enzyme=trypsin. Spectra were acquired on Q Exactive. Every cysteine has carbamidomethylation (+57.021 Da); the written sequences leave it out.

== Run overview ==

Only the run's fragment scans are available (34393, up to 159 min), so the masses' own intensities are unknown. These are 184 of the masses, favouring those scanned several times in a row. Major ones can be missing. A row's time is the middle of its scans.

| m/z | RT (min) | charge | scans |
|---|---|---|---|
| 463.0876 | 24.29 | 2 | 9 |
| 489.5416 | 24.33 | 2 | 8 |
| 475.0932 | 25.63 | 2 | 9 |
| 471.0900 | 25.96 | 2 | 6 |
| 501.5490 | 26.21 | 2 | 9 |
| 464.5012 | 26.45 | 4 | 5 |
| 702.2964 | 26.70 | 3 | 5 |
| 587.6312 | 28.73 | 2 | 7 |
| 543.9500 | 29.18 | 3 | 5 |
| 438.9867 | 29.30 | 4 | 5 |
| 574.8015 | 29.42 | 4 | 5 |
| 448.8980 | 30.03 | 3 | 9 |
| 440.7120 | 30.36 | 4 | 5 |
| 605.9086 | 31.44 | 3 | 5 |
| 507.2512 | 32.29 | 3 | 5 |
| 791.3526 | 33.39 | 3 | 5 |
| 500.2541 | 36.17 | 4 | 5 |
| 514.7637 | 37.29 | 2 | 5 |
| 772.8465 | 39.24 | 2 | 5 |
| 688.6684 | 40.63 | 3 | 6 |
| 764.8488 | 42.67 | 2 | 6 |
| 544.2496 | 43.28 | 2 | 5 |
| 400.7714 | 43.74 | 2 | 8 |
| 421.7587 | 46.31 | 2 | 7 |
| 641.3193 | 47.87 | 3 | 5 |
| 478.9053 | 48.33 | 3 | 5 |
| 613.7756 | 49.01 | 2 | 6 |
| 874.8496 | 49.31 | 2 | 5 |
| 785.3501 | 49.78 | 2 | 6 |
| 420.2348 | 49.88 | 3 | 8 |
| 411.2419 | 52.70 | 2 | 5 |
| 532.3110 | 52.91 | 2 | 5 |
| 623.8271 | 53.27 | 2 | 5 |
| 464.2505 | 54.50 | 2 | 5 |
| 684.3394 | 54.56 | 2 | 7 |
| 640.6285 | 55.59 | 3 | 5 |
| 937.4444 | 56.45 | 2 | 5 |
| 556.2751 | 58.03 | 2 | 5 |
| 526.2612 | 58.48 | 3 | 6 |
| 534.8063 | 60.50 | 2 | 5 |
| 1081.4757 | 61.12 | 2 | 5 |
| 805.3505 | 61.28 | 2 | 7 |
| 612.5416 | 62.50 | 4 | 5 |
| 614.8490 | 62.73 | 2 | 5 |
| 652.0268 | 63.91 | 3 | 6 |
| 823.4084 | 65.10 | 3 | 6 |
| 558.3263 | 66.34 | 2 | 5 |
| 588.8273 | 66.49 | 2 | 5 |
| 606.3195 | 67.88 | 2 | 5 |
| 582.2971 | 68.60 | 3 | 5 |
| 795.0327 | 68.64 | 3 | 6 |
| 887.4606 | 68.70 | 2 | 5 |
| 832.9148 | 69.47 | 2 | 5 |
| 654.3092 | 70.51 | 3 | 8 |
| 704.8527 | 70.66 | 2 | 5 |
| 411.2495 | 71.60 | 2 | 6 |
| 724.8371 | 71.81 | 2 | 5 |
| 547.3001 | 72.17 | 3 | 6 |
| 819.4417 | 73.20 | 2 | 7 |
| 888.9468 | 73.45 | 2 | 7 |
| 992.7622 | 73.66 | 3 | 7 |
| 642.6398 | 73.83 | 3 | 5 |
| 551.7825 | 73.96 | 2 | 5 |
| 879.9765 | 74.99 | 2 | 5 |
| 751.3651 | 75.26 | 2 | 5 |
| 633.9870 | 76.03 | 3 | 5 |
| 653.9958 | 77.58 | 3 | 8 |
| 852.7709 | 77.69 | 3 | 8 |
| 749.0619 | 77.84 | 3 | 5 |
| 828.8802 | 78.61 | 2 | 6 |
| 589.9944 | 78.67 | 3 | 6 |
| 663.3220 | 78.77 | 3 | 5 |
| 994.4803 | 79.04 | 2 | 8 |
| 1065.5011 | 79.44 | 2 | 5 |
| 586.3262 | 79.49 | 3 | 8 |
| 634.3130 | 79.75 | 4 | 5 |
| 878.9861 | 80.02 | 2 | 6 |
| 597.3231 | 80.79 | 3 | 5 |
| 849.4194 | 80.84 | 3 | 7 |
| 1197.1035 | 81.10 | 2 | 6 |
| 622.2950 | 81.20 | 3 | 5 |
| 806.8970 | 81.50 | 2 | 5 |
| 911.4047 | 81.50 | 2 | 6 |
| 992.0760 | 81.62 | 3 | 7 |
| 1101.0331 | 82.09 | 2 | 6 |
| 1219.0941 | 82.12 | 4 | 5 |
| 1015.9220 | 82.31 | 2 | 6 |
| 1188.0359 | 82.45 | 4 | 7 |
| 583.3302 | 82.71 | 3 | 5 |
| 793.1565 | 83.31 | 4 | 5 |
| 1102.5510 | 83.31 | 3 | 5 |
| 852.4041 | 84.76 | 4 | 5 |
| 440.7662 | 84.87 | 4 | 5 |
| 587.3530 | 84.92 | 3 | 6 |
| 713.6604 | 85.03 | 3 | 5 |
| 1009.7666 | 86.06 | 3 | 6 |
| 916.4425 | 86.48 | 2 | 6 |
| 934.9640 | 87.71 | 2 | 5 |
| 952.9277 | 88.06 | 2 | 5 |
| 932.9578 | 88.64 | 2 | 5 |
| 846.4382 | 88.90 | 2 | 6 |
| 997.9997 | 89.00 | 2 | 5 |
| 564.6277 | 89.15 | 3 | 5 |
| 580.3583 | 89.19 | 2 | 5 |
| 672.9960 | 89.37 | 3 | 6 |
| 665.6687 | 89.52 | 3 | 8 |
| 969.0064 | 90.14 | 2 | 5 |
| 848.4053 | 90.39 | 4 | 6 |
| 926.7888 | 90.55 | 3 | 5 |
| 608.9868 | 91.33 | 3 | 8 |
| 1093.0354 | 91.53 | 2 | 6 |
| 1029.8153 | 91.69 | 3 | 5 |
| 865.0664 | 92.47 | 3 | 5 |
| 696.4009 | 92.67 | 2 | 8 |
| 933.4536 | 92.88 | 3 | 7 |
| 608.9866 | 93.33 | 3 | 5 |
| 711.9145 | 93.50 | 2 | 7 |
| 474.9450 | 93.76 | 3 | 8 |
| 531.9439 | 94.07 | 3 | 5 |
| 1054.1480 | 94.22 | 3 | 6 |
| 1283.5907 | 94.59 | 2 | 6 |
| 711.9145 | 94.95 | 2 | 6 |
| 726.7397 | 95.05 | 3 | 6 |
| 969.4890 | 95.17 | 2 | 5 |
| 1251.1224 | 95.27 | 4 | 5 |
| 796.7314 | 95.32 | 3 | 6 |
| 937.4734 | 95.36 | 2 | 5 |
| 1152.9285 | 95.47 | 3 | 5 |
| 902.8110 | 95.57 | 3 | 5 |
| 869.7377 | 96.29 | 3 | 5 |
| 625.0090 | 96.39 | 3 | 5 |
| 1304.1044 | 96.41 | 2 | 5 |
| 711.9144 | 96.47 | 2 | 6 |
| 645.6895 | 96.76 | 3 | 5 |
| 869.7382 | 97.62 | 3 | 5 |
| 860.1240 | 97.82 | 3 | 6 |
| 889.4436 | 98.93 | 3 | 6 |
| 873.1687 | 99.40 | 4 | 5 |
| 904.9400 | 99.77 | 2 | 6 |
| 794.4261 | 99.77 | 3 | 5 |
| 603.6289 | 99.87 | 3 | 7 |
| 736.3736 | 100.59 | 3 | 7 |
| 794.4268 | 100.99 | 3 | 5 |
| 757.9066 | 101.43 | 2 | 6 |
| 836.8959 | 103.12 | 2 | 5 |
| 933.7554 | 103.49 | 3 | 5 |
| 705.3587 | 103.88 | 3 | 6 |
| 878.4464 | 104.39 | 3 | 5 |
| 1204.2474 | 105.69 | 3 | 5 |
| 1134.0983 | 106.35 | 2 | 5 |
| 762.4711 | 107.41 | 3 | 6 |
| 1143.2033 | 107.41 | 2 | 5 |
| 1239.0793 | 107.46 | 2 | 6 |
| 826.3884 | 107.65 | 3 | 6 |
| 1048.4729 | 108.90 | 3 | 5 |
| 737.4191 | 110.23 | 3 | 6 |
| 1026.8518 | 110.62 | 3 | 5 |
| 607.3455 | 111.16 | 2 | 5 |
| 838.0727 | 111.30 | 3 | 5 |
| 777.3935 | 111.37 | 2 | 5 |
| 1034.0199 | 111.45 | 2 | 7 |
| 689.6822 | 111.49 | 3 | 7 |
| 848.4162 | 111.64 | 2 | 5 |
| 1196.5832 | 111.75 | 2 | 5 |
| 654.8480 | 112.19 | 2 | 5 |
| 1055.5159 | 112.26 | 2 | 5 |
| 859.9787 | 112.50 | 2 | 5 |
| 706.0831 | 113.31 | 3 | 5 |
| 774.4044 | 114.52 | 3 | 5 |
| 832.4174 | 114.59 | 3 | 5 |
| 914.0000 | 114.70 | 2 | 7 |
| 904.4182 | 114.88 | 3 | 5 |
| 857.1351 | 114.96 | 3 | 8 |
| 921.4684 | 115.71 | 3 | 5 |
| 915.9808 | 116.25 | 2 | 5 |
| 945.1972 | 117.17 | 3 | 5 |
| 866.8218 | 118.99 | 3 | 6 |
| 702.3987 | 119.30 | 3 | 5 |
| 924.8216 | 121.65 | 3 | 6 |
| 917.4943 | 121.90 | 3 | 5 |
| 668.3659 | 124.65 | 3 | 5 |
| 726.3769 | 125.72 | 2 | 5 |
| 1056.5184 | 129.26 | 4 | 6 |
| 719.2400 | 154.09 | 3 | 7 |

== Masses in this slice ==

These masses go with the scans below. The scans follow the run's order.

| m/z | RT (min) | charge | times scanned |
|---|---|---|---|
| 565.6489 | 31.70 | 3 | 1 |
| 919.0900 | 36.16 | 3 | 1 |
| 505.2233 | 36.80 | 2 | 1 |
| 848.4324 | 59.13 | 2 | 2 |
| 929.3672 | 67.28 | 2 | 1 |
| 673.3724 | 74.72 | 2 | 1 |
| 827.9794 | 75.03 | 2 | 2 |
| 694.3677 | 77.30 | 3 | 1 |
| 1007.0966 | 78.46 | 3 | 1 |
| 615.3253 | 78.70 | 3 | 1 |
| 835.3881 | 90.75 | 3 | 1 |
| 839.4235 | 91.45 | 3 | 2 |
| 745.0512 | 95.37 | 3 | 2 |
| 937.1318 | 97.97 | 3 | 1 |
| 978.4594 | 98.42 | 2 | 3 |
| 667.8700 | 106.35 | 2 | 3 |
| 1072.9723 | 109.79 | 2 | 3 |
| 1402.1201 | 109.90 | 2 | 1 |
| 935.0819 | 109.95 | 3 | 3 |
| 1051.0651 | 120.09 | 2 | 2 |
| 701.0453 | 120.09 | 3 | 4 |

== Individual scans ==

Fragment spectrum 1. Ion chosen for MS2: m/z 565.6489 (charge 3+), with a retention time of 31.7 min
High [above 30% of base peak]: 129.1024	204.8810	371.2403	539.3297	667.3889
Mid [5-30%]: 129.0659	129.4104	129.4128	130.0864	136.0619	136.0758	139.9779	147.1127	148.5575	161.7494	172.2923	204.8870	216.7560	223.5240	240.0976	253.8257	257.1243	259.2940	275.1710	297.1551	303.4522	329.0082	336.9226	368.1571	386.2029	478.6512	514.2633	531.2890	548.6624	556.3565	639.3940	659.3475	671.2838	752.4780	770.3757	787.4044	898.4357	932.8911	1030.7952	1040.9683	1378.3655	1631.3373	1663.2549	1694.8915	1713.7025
Peptide: RLTPAQIQQQQQQK
Confidence: confident, 99%
What each peak is:
667.3889  b6
539.3297  b5
129.1024  y1-H2O
371.2403  b3
130.0864  y1-NH3
257.1243  int QQ
770.3757  y6-NH3
898.4357  y7-NH3
787.4044  y6
659.3475  y5
639.3940  a6
386.2029  y3-NH3
514.2633  y4-NH3
531.2890  y4
275.1710  y2
297.1551  int PAQ
147.1127  y1

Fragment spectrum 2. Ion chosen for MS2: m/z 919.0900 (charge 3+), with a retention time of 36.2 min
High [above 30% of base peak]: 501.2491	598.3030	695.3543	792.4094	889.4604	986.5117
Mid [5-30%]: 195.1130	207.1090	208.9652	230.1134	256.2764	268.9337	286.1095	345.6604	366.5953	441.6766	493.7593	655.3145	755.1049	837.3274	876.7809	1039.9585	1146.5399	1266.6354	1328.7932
Peptide: DYYIAAFEMEWDYAPTGLDALDGK at M+1
Confidence: possible, 55%
What each peak is:
986.5117  y10
889.4604  y9
493.7593  y10++

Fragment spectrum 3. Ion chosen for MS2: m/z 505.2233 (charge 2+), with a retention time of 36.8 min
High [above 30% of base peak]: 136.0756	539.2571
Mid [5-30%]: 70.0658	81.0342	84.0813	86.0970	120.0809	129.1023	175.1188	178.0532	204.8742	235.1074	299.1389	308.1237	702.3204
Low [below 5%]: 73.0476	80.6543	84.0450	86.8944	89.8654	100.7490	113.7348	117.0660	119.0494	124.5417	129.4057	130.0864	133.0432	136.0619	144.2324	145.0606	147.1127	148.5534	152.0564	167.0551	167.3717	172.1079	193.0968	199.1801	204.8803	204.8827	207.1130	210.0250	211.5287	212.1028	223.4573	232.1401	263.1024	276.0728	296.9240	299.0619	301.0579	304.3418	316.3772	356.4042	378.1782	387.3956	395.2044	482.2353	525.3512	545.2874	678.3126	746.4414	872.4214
Peptide: SGYYGSYGR
Confidence: confident, 99%
What each peak is:
136.0756  imm(Y)
539.2571  y5
702.3204  y6
308.1237  b3
175.1188  y1
482.2353  y4
117.0660  a2
145.0606  b2
232.1401  y2
378.1782  y3-NH3
395.2044  y3

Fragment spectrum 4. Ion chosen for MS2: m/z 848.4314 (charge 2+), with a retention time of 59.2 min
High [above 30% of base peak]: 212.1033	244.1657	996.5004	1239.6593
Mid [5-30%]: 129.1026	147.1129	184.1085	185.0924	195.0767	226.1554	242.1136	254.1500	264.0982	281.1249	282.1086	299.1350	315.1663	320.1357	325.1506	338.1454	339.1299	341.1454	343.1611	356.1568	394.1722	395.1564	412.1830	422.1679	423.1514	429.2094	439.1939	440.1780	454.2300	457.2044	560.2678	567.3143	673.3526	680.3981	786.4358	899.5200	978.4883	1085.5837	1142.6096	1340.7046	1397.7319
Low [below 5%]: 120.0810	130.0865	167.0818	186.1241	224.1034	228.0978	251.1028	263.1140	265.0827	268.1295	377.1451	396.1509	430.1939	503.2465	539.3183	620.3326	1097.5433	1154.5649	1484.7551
Peptide: NPSGTPGGELILGGSDPK
Confidence: confident, 99%
What each peak is:
244.1657  y2
1239.6593  y13
212.1033  b2
195.0767  b2-NH3
457.2044  b5
560.2678  y6
440.1780  b5-NH3
673.3526  y7
184.1085  a2
567.3143  int PGGELI
454.2300  int PGGEL
129.1026  y1-H2O
439.1939  b5-H2O
281.1249  b3-H2O
226.1554  y2-H2O
339.1299  b4-NH3
299.1350  b3
341.1454  int PGGE
282.1086  b3-NH3
343.1611  int PSGT
1142.6096  y12
147.1129  y1
338.1454  b4-H2O
429.2094  a5
1397.7319  y15
185.0924  int PS
356.1568  b4
786.4358  y8
1085.5837  y11
899.5200  y9
315.1663  int LGGS
242.1136  int PSG
1340.7046  y14
503.2465  y5
224.1034  int PSG-H2O
1484.7551  y16
130.0865  y1-NH3
167.0818  int PS-H2O
620.3326  y13++

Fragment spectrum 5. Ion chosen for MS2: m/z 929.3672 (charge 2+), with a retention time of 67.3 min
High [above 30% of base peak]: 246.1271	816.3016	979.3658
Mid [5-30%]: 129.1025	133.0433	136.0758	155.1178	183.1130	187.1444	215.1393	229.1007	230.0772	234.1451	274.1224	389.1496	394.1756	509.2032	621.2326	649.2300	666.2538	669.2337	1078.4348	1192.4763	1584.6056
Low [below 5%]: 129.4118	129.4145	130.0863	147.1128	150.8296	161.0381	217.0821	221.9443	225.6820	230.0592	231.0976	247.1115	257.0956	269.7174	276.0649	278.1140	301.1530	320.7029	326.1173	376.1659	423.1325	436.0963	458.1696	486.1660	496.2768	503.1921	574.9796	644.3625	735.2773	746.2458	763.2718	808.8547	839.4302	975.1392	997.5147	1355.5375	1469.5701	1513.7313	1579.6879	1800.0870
Peptide: CLDNYNVYFCDCSK
Confidence: confident, 99%
What each peak is:
246.1271  a2
979.3658  y7
816.3016  y6
669.2337  y5
1192.4763  y9
133.0433  a1
389.1496  b3
1078.4348  y8
274.1224  b2
394.1756  y3
509.2032  y4
1584.6056  y12
234.1451  y2
129.1025  y1-H2O
666.2538  b5
136.0758  imm(Y)
649.2300  b5-NH3
230.0772  int DN
503.1921  b4
763.2718  b6-NH3
276.0649  int CD
1469.5701  y11
436.0963  int CDC
1355.5375  y10
278.1140  int NY
130.0863  y1-NH3
147.1128  y1
486.1660  b4-NH3
423.1325  int FCD
376.1659  y3-H2O

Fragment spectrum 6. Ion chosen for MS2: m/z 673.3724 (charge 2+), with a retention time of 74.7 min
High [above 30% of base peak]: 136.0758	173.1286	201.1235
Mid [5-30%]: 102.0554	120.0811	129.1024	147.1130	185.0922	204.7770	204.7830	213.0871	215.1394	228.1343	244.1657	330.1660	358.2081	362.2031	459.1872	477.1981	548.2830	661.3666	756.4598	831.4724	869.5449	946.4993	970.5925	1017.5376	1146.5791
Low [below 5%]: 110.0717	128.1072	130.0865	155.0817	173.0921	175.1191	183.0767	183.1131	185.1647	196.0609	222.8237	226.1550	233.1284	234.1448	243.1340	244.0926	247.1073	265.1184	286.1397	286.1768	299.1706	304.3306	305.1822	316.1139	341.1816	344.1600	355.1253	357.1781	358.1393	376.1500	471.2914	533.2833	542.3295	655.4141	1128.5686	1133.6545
Peptide: DPYTLTIALNPK
Confidence: confident, 99%
What each peak is:
136.0758  imm(Y)
129.1024  y1-H2O
213.0871  b2
244.1657  y2
185.0922  a2
147.1130  y1
756.4598  y7
869.5449  y8
459.1872  b4-H2O
358.2081  y3
970.5925  y9
477.1981  b4
542.3295  y5
376.1500  b3
358.1393  b3-H2O
655.4141  y6
130.0865  y1-NH3
299.1706  int ALN
471.2914  y4
341.1816  y3-NH3
1133.6545  y10
286.1768  int TIA
226.1550  y2-H2O
Likely interfering peptide: SIEADGLLWGASK (2+), giving b2 201.1235, y2 234.1448, y3 305.1822, b3 330.1660, y4 362.2031, y5 548.2830, y6 661.3666, y8 831.4724, y9 946.4993, y10 1017.5376, y11 1146.5791

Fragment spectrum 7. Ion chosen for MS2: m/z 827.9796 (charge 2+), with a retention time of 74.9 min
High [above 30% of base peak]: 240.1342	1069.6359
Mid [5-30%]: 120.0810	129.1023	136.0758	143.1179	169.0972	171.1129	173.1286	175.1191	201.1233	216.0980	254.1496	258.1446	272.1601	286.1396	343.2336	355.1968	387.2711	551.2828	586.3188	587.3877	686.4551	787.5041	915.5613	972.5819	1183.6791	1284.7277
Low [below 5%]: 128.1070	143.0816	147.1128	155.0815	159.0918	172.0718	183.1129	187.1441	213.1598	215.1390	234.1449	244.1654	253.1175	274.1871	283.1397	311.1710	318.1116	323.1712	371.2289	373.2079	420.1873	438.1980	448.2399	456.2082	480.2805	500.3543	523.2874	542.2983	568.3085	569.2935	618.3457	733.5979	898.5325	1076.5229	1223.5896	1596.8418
Peptide: VTGITNPGQTVSILVR
Confidence: confident, 99%
What each peak is:
1069.6359  y10
240.1342  b3-H2O
1284.7277  y12
175.1191  y1
1183.6791  y11
343.2336  a4
201.1233  b2
258.1446  b3
787.5041  y7
143.1179  int GI-CO
587.3877  y5
272.1601  int TGI
387.2711  y3
216.0980  int TN
972.5819  y9
173.1286  a2
686.4551  y6
254.1496  int TGI-H2O
915.5613  y8
586.3188  b6
171.1129  int GI
568.3085  b6-H2O
371.2289  b4
283.1397  int PGQ
187.1441  int IT-CO
155.0815  int PG
373.2079  int TGIT
500.3543  y4
274.1871  y2
183.1129  b2-H2O
215.1390  int IT
569.2935  b6-NH3
898.5325  y8-NH3
213.1598  int LV

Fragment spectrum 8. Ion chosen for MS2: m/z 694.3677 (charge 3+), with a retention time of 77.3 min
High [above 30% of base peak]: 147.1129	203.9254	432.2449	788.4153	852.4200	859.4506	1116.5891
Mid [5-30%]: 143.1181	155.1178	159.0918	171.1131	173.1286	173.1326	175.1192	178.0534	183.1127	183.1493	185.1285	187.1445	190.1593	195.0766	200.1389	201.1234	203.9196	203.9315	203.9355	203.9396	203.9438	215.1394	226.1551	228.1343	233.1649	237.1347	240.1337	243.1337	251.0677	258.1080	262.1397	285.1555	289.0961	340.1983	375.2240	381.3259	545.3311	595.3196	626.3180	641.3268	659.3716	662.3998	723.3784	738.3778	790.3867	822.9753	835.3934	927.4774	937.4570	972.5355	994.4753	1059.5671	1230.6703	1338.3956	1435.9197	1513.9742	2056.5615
Peptide: NPKPSAQEIGSLAENLGLDK
Confidence: confident, 99%
What each peak is:
859.4506  y8
852.4200  b8
1116.5891  y11
432.2449  y4
147.1129  y1
788.4153  y7
659.3716  y6
1059.5671  y10
173.1286  int SL-CO
262.1397  y2
723.3784  b7
595.3196  b6
340.1983  b3
201.1234  int SL
226.1551  int PK
375.2240  y3
143.1181  int IG-CO
972.5355  y9
171.1131  int IG
228.1343  int NL
195.0766  b2-NH3
215.1394  int EI-CO
285.1555  int NLG
243.1337  int EI
835.3934  b8-NH3
200.1389  int NL-CO
626.3180  int PSAQEI
185.1285  int LA
258.1080  int QE
183.1127  int SL-H2O
545.3311  y5

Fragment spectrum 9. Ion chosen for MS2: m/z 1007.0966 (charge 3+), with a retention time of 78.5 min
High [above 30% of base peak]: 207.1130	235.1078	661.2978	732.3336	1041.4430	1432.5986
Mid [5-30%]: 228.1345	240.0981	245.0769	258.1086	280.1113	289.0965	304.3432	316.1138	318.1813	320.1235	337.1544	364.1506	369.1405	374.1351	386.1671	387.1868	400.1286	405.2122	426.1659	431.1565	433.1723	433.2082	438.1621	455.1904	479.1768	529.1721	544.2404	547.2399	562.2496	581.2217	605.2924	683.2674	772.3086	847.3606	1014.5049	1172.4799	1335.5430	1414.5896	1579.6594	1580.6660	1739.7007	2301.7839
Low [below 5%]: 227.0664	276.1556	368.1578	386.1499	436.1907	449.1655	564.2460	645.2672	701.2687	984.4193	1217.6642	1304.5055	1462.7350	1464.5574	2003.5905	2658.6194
Peptide: YAEDFGLVQEQCFPYMGHDAPCQEK
Confidence: confident, 99%
What each peak is:
235.1078  b2
207.1130  a2
1432.5986  y12
661.2978  y5
732.3336  y6
1041.4430  y9
320.1235  int DFG
1172.4799  y10
433.2082  int DFGL
316.1138  int AED
847.3606  y7
228.1345  int VQ
364.1506  b3
479.1768  b4
245.0769  int ED
258.1086  int QE
1335.5430  y11
318.1813  int FGL
386.1671  int QEQ
289.0965  int QC
1739.7007  y14
1414.5896  y12-H2O
240.0981  int QE-H2O
683.2674  b6
387.1868  y3-NH3
1579.6594  y13
564.2460  y4
984.4193  y8
449.1655  int EDFG
386.1499  int PCQ
276.1556  y2
227.0664  int ED-H2O
701.2687  int PYMGHD
368.1578  int QEQ-H2O

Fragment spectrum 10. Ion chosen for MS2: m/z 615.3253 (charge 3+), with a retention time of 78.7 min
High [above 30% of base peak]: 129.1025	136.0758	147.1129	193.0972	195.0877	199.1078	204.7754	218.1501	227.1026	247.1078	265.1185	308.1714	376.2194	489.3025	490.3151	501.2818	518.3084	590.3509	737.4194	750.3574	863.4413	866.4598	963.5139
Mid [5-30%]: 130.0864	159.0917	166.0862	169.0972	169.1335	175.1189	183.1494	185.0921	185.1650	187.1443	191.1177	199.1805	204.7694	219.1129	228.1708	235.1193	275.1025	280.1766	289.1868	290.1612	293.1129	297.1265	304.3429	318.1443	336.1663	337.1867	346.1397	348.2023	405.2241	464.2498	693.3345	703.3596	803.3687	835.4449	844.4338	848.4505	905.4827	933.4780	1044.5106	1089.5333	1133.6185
Peptide: EYAPIHGLPEFTLSAAK
Confidence: confident, 99%
What each peak is:
265.1185  a2
590.3509  y6
136.0758  imm(Y)
863.4413  b8-H2O
750.3574  b7-H2O
129.1025  y1-H2O
227.1026  int PE
376.2194  y4
963.5139  y9
737.4194  y7
489.3025  y5
147.1129  y1
199.1078  int PE-CO
218.1501  y2
308.1714  int IHG
518.3084  int PIHGL
866.4598  y8
195.0877  int HG
405.2241  int PIHG
130.0864  y1-NH3
289.1868  y3
1089.5333  b10-H2O
348.2023  int PIH
346.1397  b3-H2O
275.1025  b2-H2O
693.3345  b6-H2O
293.1129  b2
848.4505  y8-H2O
1133.6185  y11
169.0972  int AP

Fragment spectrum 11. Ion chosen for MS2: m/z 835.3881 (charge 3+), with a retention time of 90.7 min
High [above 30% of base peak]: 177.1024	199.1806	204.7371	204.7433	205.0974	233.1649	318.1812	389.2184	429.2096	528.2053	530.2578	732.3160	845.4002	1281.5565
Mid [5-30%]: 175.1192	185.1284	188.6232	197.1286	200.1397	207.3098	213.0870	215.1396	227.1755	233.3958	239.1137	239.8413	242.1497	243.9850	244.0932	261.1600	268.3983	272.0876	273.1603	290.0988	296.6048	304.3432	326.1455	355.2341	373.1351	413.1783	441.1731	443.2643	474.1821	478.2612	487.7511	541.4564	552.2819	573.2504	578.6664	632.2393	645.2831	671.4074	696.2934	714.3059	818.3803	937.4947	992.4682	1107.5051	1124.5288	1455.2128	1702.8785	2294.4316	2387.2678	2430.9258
Peptide: GFLAYTEDQVVSSDFISDTHSSV
Confidence: confident, 99%
What each peak is:
205.0974  b2
318.1812  b3
732.3160  y7
389.2184  b4
177.1024  a2
429.2096  y4
845.4002  y8
1281.5565  y12
530.2578  y5
233.1649  int FL-CO
239.1137  int TH
645.2831  y6
992.4682  y9
441.1731  int SDTH
261.1600  int FL
413.1783  int THSS
290.0988  int SSD
185.1284  int LA
244.0932  int DQ
1124.5288  b10
474.1821  int TEDQ
714.3059  y7-H2O
272.0876  int SSD-H2O
373.1351  int EDQ
552.2819  b5
326.1455  int THS
1107.5051  y10

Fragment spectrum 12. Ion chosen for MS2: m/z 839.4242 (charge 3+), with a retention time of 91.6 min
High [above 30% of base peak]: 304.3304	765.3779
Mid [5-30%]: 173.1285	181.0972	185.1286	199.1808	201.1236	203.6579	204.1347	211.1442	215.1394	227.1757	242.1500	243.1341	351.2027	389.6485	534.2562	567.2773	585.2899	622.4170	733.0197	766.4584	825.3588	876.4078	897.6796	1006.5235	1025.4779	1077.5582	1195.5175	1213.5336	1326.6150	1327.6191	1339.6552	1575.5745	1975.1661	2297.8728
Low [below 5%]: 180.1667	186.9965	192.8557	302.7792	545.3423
Peptide: unassigned

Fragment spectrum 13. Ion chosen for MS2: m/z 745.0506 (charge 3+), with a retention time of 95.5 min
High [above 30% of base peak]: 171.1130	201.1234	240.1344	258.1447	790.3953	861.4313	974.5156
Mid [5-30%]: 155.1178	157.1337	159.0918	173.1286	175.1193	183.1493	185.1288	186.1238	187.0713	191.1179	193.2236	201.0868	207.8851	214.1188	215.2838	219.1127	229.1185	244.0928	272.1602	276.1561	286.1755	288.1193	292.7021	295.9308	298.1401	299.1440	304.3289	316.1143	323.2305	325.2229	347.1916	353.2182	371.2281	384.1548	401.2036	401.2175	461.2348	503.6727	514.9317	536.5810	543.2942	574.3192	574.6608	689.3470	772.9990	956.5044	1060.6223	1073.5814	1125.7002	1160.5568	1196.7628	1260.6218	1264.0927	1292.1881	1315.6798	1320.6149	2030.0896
Peptide: AVSLAFAEEGANVLATDINAEK
Confidence: confident, 99%
What each peak is:
861.4313  y8
974.5156  y9
171.1130  b2
240.1344  b3-H2O
790.3953  y7
258.1447  b3
201.1234  int SL
574.3192  y5
229.1185  int DI
173.1286  int SL-CO
689.3470  y6
353.2182  b4-H2O
347.1916  y3
461.2348  y4
219.1127  int AF
1073.5814  y10
956.5044  y9-H2O
272.1602  int SLA
1160.5568  b12
185.1288  int LA
186.1238  int NV-CO
187.0713  int EG
214.1188  int NV
286.1755  int LAT
191.1179  int AF-CO
371.2281  b4
276.1561  y2
157.1337  int LA-CO
288.1193  int ATD
316.1143  int EEG
401.2036  int LATD
1315.6798  y13
201.0868  int AE

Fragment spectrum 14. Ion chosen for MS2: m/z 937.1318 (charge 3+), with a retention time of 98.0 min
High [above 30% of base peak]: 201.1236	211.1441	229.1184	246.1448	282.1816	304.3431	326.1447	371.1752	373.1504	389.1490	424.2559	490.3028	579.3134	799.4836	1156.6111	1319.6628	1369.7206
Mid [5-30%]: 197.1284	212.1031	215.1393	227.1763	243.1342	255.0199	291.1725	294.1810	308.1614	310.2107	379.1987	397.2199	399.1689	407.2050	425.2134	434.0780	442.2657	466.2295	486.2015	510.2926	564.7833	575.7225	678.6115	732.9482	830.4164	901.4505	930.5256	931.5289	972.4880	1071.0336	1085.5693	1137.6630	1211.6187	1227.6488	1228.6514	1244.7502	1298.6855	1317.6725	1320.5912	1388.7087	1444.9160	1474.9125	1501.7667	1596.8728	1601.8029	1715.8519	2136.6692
Peptide: DLCPLAPNNVNTMAAAALAAHNLGFDK
Confidence: confident, 98%
What each peak is:
389.1490  b3
201.1236  a2
229.1184  b2
1156.6111  y11
1369.7206  y14
579.3134  y5
282.1816  int PLA
371.1752  int LCP
326.1447  int PNN
1298.6855  y13
901.4505  y8
1715.8519  y17
830.4164  y7
972.4880  y9
425.2134  int PNNV
466.2295  y4
1601.8029  y16
1085.5693  y10
1228.6514  y12 13C
486.2015  b4
1227.6488  y12

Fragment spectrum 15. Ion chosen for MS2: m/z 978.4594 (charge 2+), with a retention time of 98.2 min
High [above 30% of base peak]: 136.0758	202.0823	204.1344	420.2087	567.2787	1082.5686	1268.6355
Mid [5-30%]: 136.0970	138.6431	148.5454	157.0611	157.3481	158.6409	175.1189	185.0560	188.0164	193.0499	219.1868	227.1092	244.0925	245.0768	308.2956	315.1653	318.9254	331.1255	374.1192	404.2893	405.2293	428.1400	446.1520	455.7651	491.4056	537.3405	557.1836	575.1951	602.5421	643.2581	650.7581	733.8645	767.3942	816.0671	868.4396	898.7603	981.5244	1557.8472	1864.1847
Peptide: SNEDEIGETLTSIFSEGK
Confidence: confident, 99%
What each peak is:
1268.6355  y12
202.0823  b2
567.2787  y5
420.2087  y4
1082.5686  y10
204.1344  y2
868.4396  y8
446.1520  b4
557.1836  b5-H2O
981.5244  y9
575.1951  b5
767.3942  y7
331.1255  b3
374.1192  int EDE
245.0768  int ED
315.1653  y3-H2O
428.1400  b4-H2O
185.0560  b2-NH3
244.0925  int NE

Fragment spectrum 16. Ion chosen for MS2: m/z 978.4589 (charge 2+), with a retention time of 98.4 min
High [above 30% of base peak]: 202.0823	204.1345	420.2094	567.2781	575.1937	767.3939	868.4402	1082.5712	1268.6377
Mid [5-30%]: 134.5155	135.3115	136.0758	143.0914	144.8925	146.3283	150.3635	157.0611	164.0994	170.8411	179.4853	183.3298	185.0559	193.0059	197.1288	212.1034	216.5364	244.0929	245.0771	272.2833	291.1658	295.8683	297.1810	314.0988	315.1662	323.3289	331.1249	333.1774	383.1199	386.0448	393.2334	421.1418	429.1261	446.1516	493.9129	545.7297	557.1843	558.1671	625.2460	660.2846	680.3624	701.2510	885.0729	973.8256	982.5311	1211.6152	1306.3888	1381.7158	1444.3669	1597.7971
Same precursor as scan 15 and at about the same time. Recurring here: that scan's b5, y2, y4, y5, y7, y8, y10 and y12.
Peptide: SNEDEIGETLTSIFSEGK
Confidence: confident, 99%
What each peak is:
1268.6377  y12
567.2781  y5
202.0823  b2
420.2094  y4
204.1345  y2
868.4402  y8
1082.5712  y10
767.3939  y7
575.1937  b5
446.1516  b4
1381.7158  y13
245.0771  int ED
244.0929  int NE
429.1261  b4-NH3
680.3624  y6
558.1671  b5-NH3
331.1249  b3
185.0559  b2-NH3
314.0988  b3-NH3
557.1843  b5-H2O
315.1662  y3-H2O
333.1774  y3
1211.6152  y11

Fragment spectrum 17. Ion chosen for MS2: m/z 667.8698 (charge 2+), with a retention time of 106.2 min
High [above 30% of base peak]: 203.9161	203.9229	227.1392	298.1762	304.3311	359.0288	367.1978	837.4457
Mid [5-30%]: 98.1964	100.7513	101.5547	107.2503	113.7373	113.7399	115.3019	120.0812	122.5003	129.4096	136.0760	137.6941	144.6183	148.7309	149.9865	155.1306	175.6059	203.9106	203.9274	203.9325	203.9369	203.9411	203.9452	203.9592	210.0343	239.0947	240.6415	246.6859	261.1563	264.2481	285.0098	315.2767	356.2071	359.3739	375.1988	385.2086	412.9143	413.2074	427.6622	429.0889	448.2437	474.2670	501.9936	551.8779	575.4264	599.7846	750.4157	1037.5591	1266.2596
Peptide: [Acetyl]-ALASLSYLVNGGK
Confidence: confident, 99%
What each peak is:
227.1392  b2
298.1762  b3
837.4457  y8
367.1978  b4-H2O
474.2670  y5
375.1988  y4
1037.5591  y10
136.0760  imm(Y)
750.4157  y7
385.2086  b4
261.1563  y3

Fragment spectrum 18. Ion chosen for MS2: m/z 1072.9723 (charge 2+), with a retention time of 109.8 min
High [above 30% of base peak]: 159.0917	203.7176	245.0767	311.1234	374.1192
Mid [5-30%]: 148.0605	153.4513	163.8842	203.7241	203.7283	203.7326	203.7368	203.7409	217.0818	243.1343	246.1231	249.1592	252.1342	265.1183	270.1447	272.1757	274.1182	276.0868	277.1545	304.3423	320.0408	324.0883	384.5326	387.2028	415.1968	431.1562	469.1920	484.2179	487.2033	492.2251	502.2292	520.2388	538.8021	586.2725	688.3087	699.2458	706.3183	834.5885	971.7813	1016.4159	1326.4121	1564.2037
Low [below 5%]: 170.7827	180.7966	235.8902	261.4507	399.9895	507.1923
Peptide: DEELVDWEPATYSWIYE
Confidence: probable, 90%
What each peak is:
311.1234  y2
374.1192  b3
159.0917  imm(W)
245.0767  b2
487.2033  b4
252.1342  int PAT-H2O
148.0605  y1
270.1447  int PAT
1016.4159  b8
249.1592  int IY-CO
706.3183  int PATYSW
217.0818  a2
387.2028  int SWI
274.1182  int SW
469.1920  b4-H2O
586.2725  b5
277.1545  int IY
520.2388  int PATYS
431.1562  int DWE
484.2179  int WEPA
243.1343  int EL
265.1183  int TY
246.1231  int SW-CO

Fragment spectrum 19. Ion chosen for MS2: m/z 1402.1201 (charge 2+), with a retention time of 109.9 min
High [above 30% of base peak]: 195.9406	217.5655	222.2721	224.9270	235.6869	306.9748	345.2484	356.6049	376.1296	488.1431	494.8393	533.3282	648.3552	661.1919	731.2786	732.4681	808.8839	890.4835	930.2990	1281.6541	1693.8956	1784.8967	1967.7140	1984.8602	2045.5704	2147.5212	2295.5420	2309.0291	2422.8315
Peptide: SGACCSPDCDWLLDYLEIDSTVVK
Confidence: probable, 90%
What each peak is:
1281.6541  y11
533.3282  y5
890.4835  y8
648.3552  y6
488.1431  int PDCD
1693.8956  y14
376.1296  b4
345.2484  y3

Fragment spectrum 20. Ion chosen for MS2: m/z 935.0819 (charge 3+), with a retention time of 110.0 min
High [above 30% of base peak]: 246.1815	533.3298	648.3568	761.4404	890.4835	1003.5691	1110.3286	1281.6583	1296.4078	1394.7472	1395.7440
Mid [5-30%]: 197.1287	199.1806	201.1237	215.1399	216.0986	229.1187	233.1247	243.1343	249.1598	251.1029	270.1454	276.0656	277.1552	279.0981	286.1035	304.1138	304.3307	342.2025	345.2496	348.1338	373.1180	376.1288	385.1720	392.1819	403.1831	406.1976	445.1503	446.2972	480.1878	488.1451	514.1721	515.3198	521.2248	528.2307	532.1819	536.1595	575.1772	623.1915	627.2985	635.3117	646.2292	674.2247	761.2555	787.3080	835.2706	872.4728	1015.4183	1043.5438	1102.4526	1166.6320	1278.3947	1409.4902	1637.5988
Same neutral mass as scan 19, at another charge and at about the same time. The peaks in common include scan 19's b4, y3, y5, y6, y8 and y11.
Peptide: SGACCSPDCDWLLDYLEIDSTVVK
Confidence: confident, 99%
What each peak is:
890.4835  y8
1110.3286  b10
533.3298  y5
1003.5691  y9
648.3568  y6
761.4404  y7
1281.6583  y11
1296.4078  b11
1395.7440  y12 13C
246.1815  y2
1394.7472  y12
1166.6320  y10
251.1029  int DY-CO
342.2025  int LLD
249.1598  int YL-CO
229.1187  int LD
488.1451  int PDCD
392.1819  int LDY
623.1915  b6
243.1343  int LE
376.1288  b4
446.2972  y4
1409.4902  b12
536.1595  b5
787.3080  int PDCDWL
403.1831  int DSTV
345.2496  y3
521.2248  int DYLE
1637.5988  b14
215.1399  y4-NH3++
279.0981  int DY
348.1338  a4
872.4728  y8-H2O
835.2706  b8
277.1552  int YL
406.1976  int YLE
286.1035  int DST-H2O
1278.3947  b11-H2O
674.2247  int PDCDW
201.1237  int TV
373.1180  int PDC
515.3198  y5-H2O
216.0986  b3
276.0656  int DC
304.1138  int DST

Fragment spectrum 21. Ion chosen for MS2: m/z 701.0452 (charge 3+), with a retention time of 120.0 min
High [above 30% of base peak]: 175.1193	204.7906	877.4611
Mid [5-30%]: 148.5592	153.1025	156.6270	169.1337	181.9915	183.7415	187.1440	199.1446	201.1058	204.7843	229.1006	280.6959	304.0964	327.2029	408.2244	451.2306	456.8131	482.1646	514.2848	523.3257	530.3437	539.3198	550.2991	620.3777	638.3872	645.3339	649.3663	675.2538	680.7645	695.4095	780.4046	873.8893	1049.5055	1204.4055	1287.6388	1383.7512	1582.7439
Peptide: LTGPVAVVALMGDPMVVFER
Confidence: probable, 90%
What each peak is:
877.4611  y7
175.1193  y1
550.2991  y4
638.3872  b7
1049.5055  y9
649.3663  y5
780.4046  y6
451.2306  y3
304.0964  int MGD
229.1006  int PM
620.3777  b7-H2O
187.1440  a2
199.1446  int VV
201.1058  int PM-CO
539.3198  b6

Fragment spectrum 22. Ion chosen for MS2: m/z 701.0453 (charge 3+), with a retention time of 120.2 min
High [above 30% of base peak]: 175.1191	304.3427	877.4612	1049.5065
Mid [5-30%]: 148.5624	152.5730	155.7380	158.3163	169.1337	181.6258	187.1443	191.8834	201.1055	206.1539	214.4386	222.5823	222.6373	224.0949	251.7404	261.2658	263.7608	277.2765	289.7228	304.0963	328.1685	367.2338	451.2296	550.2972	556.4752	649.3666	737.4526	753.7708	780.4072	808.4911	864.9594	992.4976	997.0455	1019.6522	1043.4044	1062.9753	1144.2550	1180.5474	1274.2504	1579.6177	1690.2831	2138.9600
The same precursor as scan 21 and at about the same time. Shared peaks include that scan's y1, y3, y4, y5, y6, y7 and y9.
Peptide: LTGPVAVVALMGDPMVVFER
Confidence: confident, 99%
What each peak is:
877.4612  y7
1049.5065  y9
175.1191  y1
649.3666  y5
451.2296  y3
1180.5474  y10
550.2972  y4
328.1685  int PMV
737.4526  b8
304.0963  int MGD
808.4911  b9
780.4072  y6
187.1443  a2
367.2338  int PVAV

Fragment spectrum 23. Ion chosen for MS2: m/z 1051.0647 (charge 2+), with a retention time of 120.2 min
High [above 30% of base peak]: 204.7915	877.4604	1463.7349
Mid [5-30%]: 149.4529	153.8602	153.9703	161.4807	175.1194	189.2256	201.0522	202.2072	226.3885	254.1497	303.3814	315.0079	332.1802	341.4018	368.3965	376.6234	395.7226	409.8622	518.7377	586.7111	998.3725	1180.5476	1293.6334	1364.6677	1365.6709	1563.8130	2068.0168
The same neutral mass as scan 22, at another charge and at about the same time. The peaks in common include scan 22's y1, y7 and y10.
Peptide: LTGPVAVVALMGDPMVVFER
Confidence: probable, 90%
What each peak is:
877.4604  y7
1463.7349  y13
1180.5476  y10
1293.6334  y11
1365.6709  y12 13C
1364.6677  y12
254.1497  b3-H2O
175.1194  y1

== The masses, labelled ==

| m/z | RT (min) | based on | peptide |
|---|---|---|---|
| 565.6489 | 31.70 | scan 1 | RLTPAQIQQQQQQK |
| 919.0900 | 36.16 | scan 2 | DYYIAAFEMEWDYAPTGLDALDGK at M+1 (uncertain) |
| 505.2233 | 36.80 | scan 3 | SGYYGSYGR |
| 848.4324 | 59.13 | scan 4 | NPSGTPGGELILGGSDPK |
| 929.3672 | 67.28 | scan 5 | CLDNYNVYFCDCSK |
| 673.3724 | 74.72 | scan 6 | DPYTLTIALNPK |
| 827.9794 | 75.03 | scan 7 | VTGITNPGQTVSILVR |
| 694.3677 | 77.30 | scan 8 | NPKPSAQEIGSLAENLGLDK |
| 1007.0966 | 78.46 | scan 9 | YAEDFGLVQEQCFPYMGHDAPCQEK |
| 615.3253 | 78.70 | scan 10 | EYAPIHGLPEFTLSAAK |
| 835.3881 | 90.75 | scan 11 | GFLAYTEDQVVSSDFISDTHSSV |
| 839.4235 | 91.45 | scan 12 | unknown |
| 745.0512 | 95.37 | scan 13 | AVSLAFAEEGANVLATDINAEK |
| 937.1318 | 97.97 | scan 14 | DLCPLAPNNVNTMAAAALAAHNLGFDK |
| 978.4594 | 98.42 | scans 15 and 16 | SNEDEIGETLTSIFSEGK |
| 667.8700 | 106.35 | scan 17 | [Acetyl]-ALASLSYLVNGGK |
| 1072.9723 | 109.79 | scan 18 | DEELVDWEPATYSWIYE |
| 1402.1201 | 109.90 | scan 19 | SGACCSPDCDWLLDYLEIDSTVVK |
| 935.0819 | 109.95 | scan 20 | SGACCSPDCDWLLDYLEIDSTVVK |
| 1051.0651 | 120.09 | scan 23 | LTGPVAVVALMGDPMVVFER |
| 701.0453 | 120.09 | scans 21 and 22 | LTGPVAVVALMGDPMVVFER |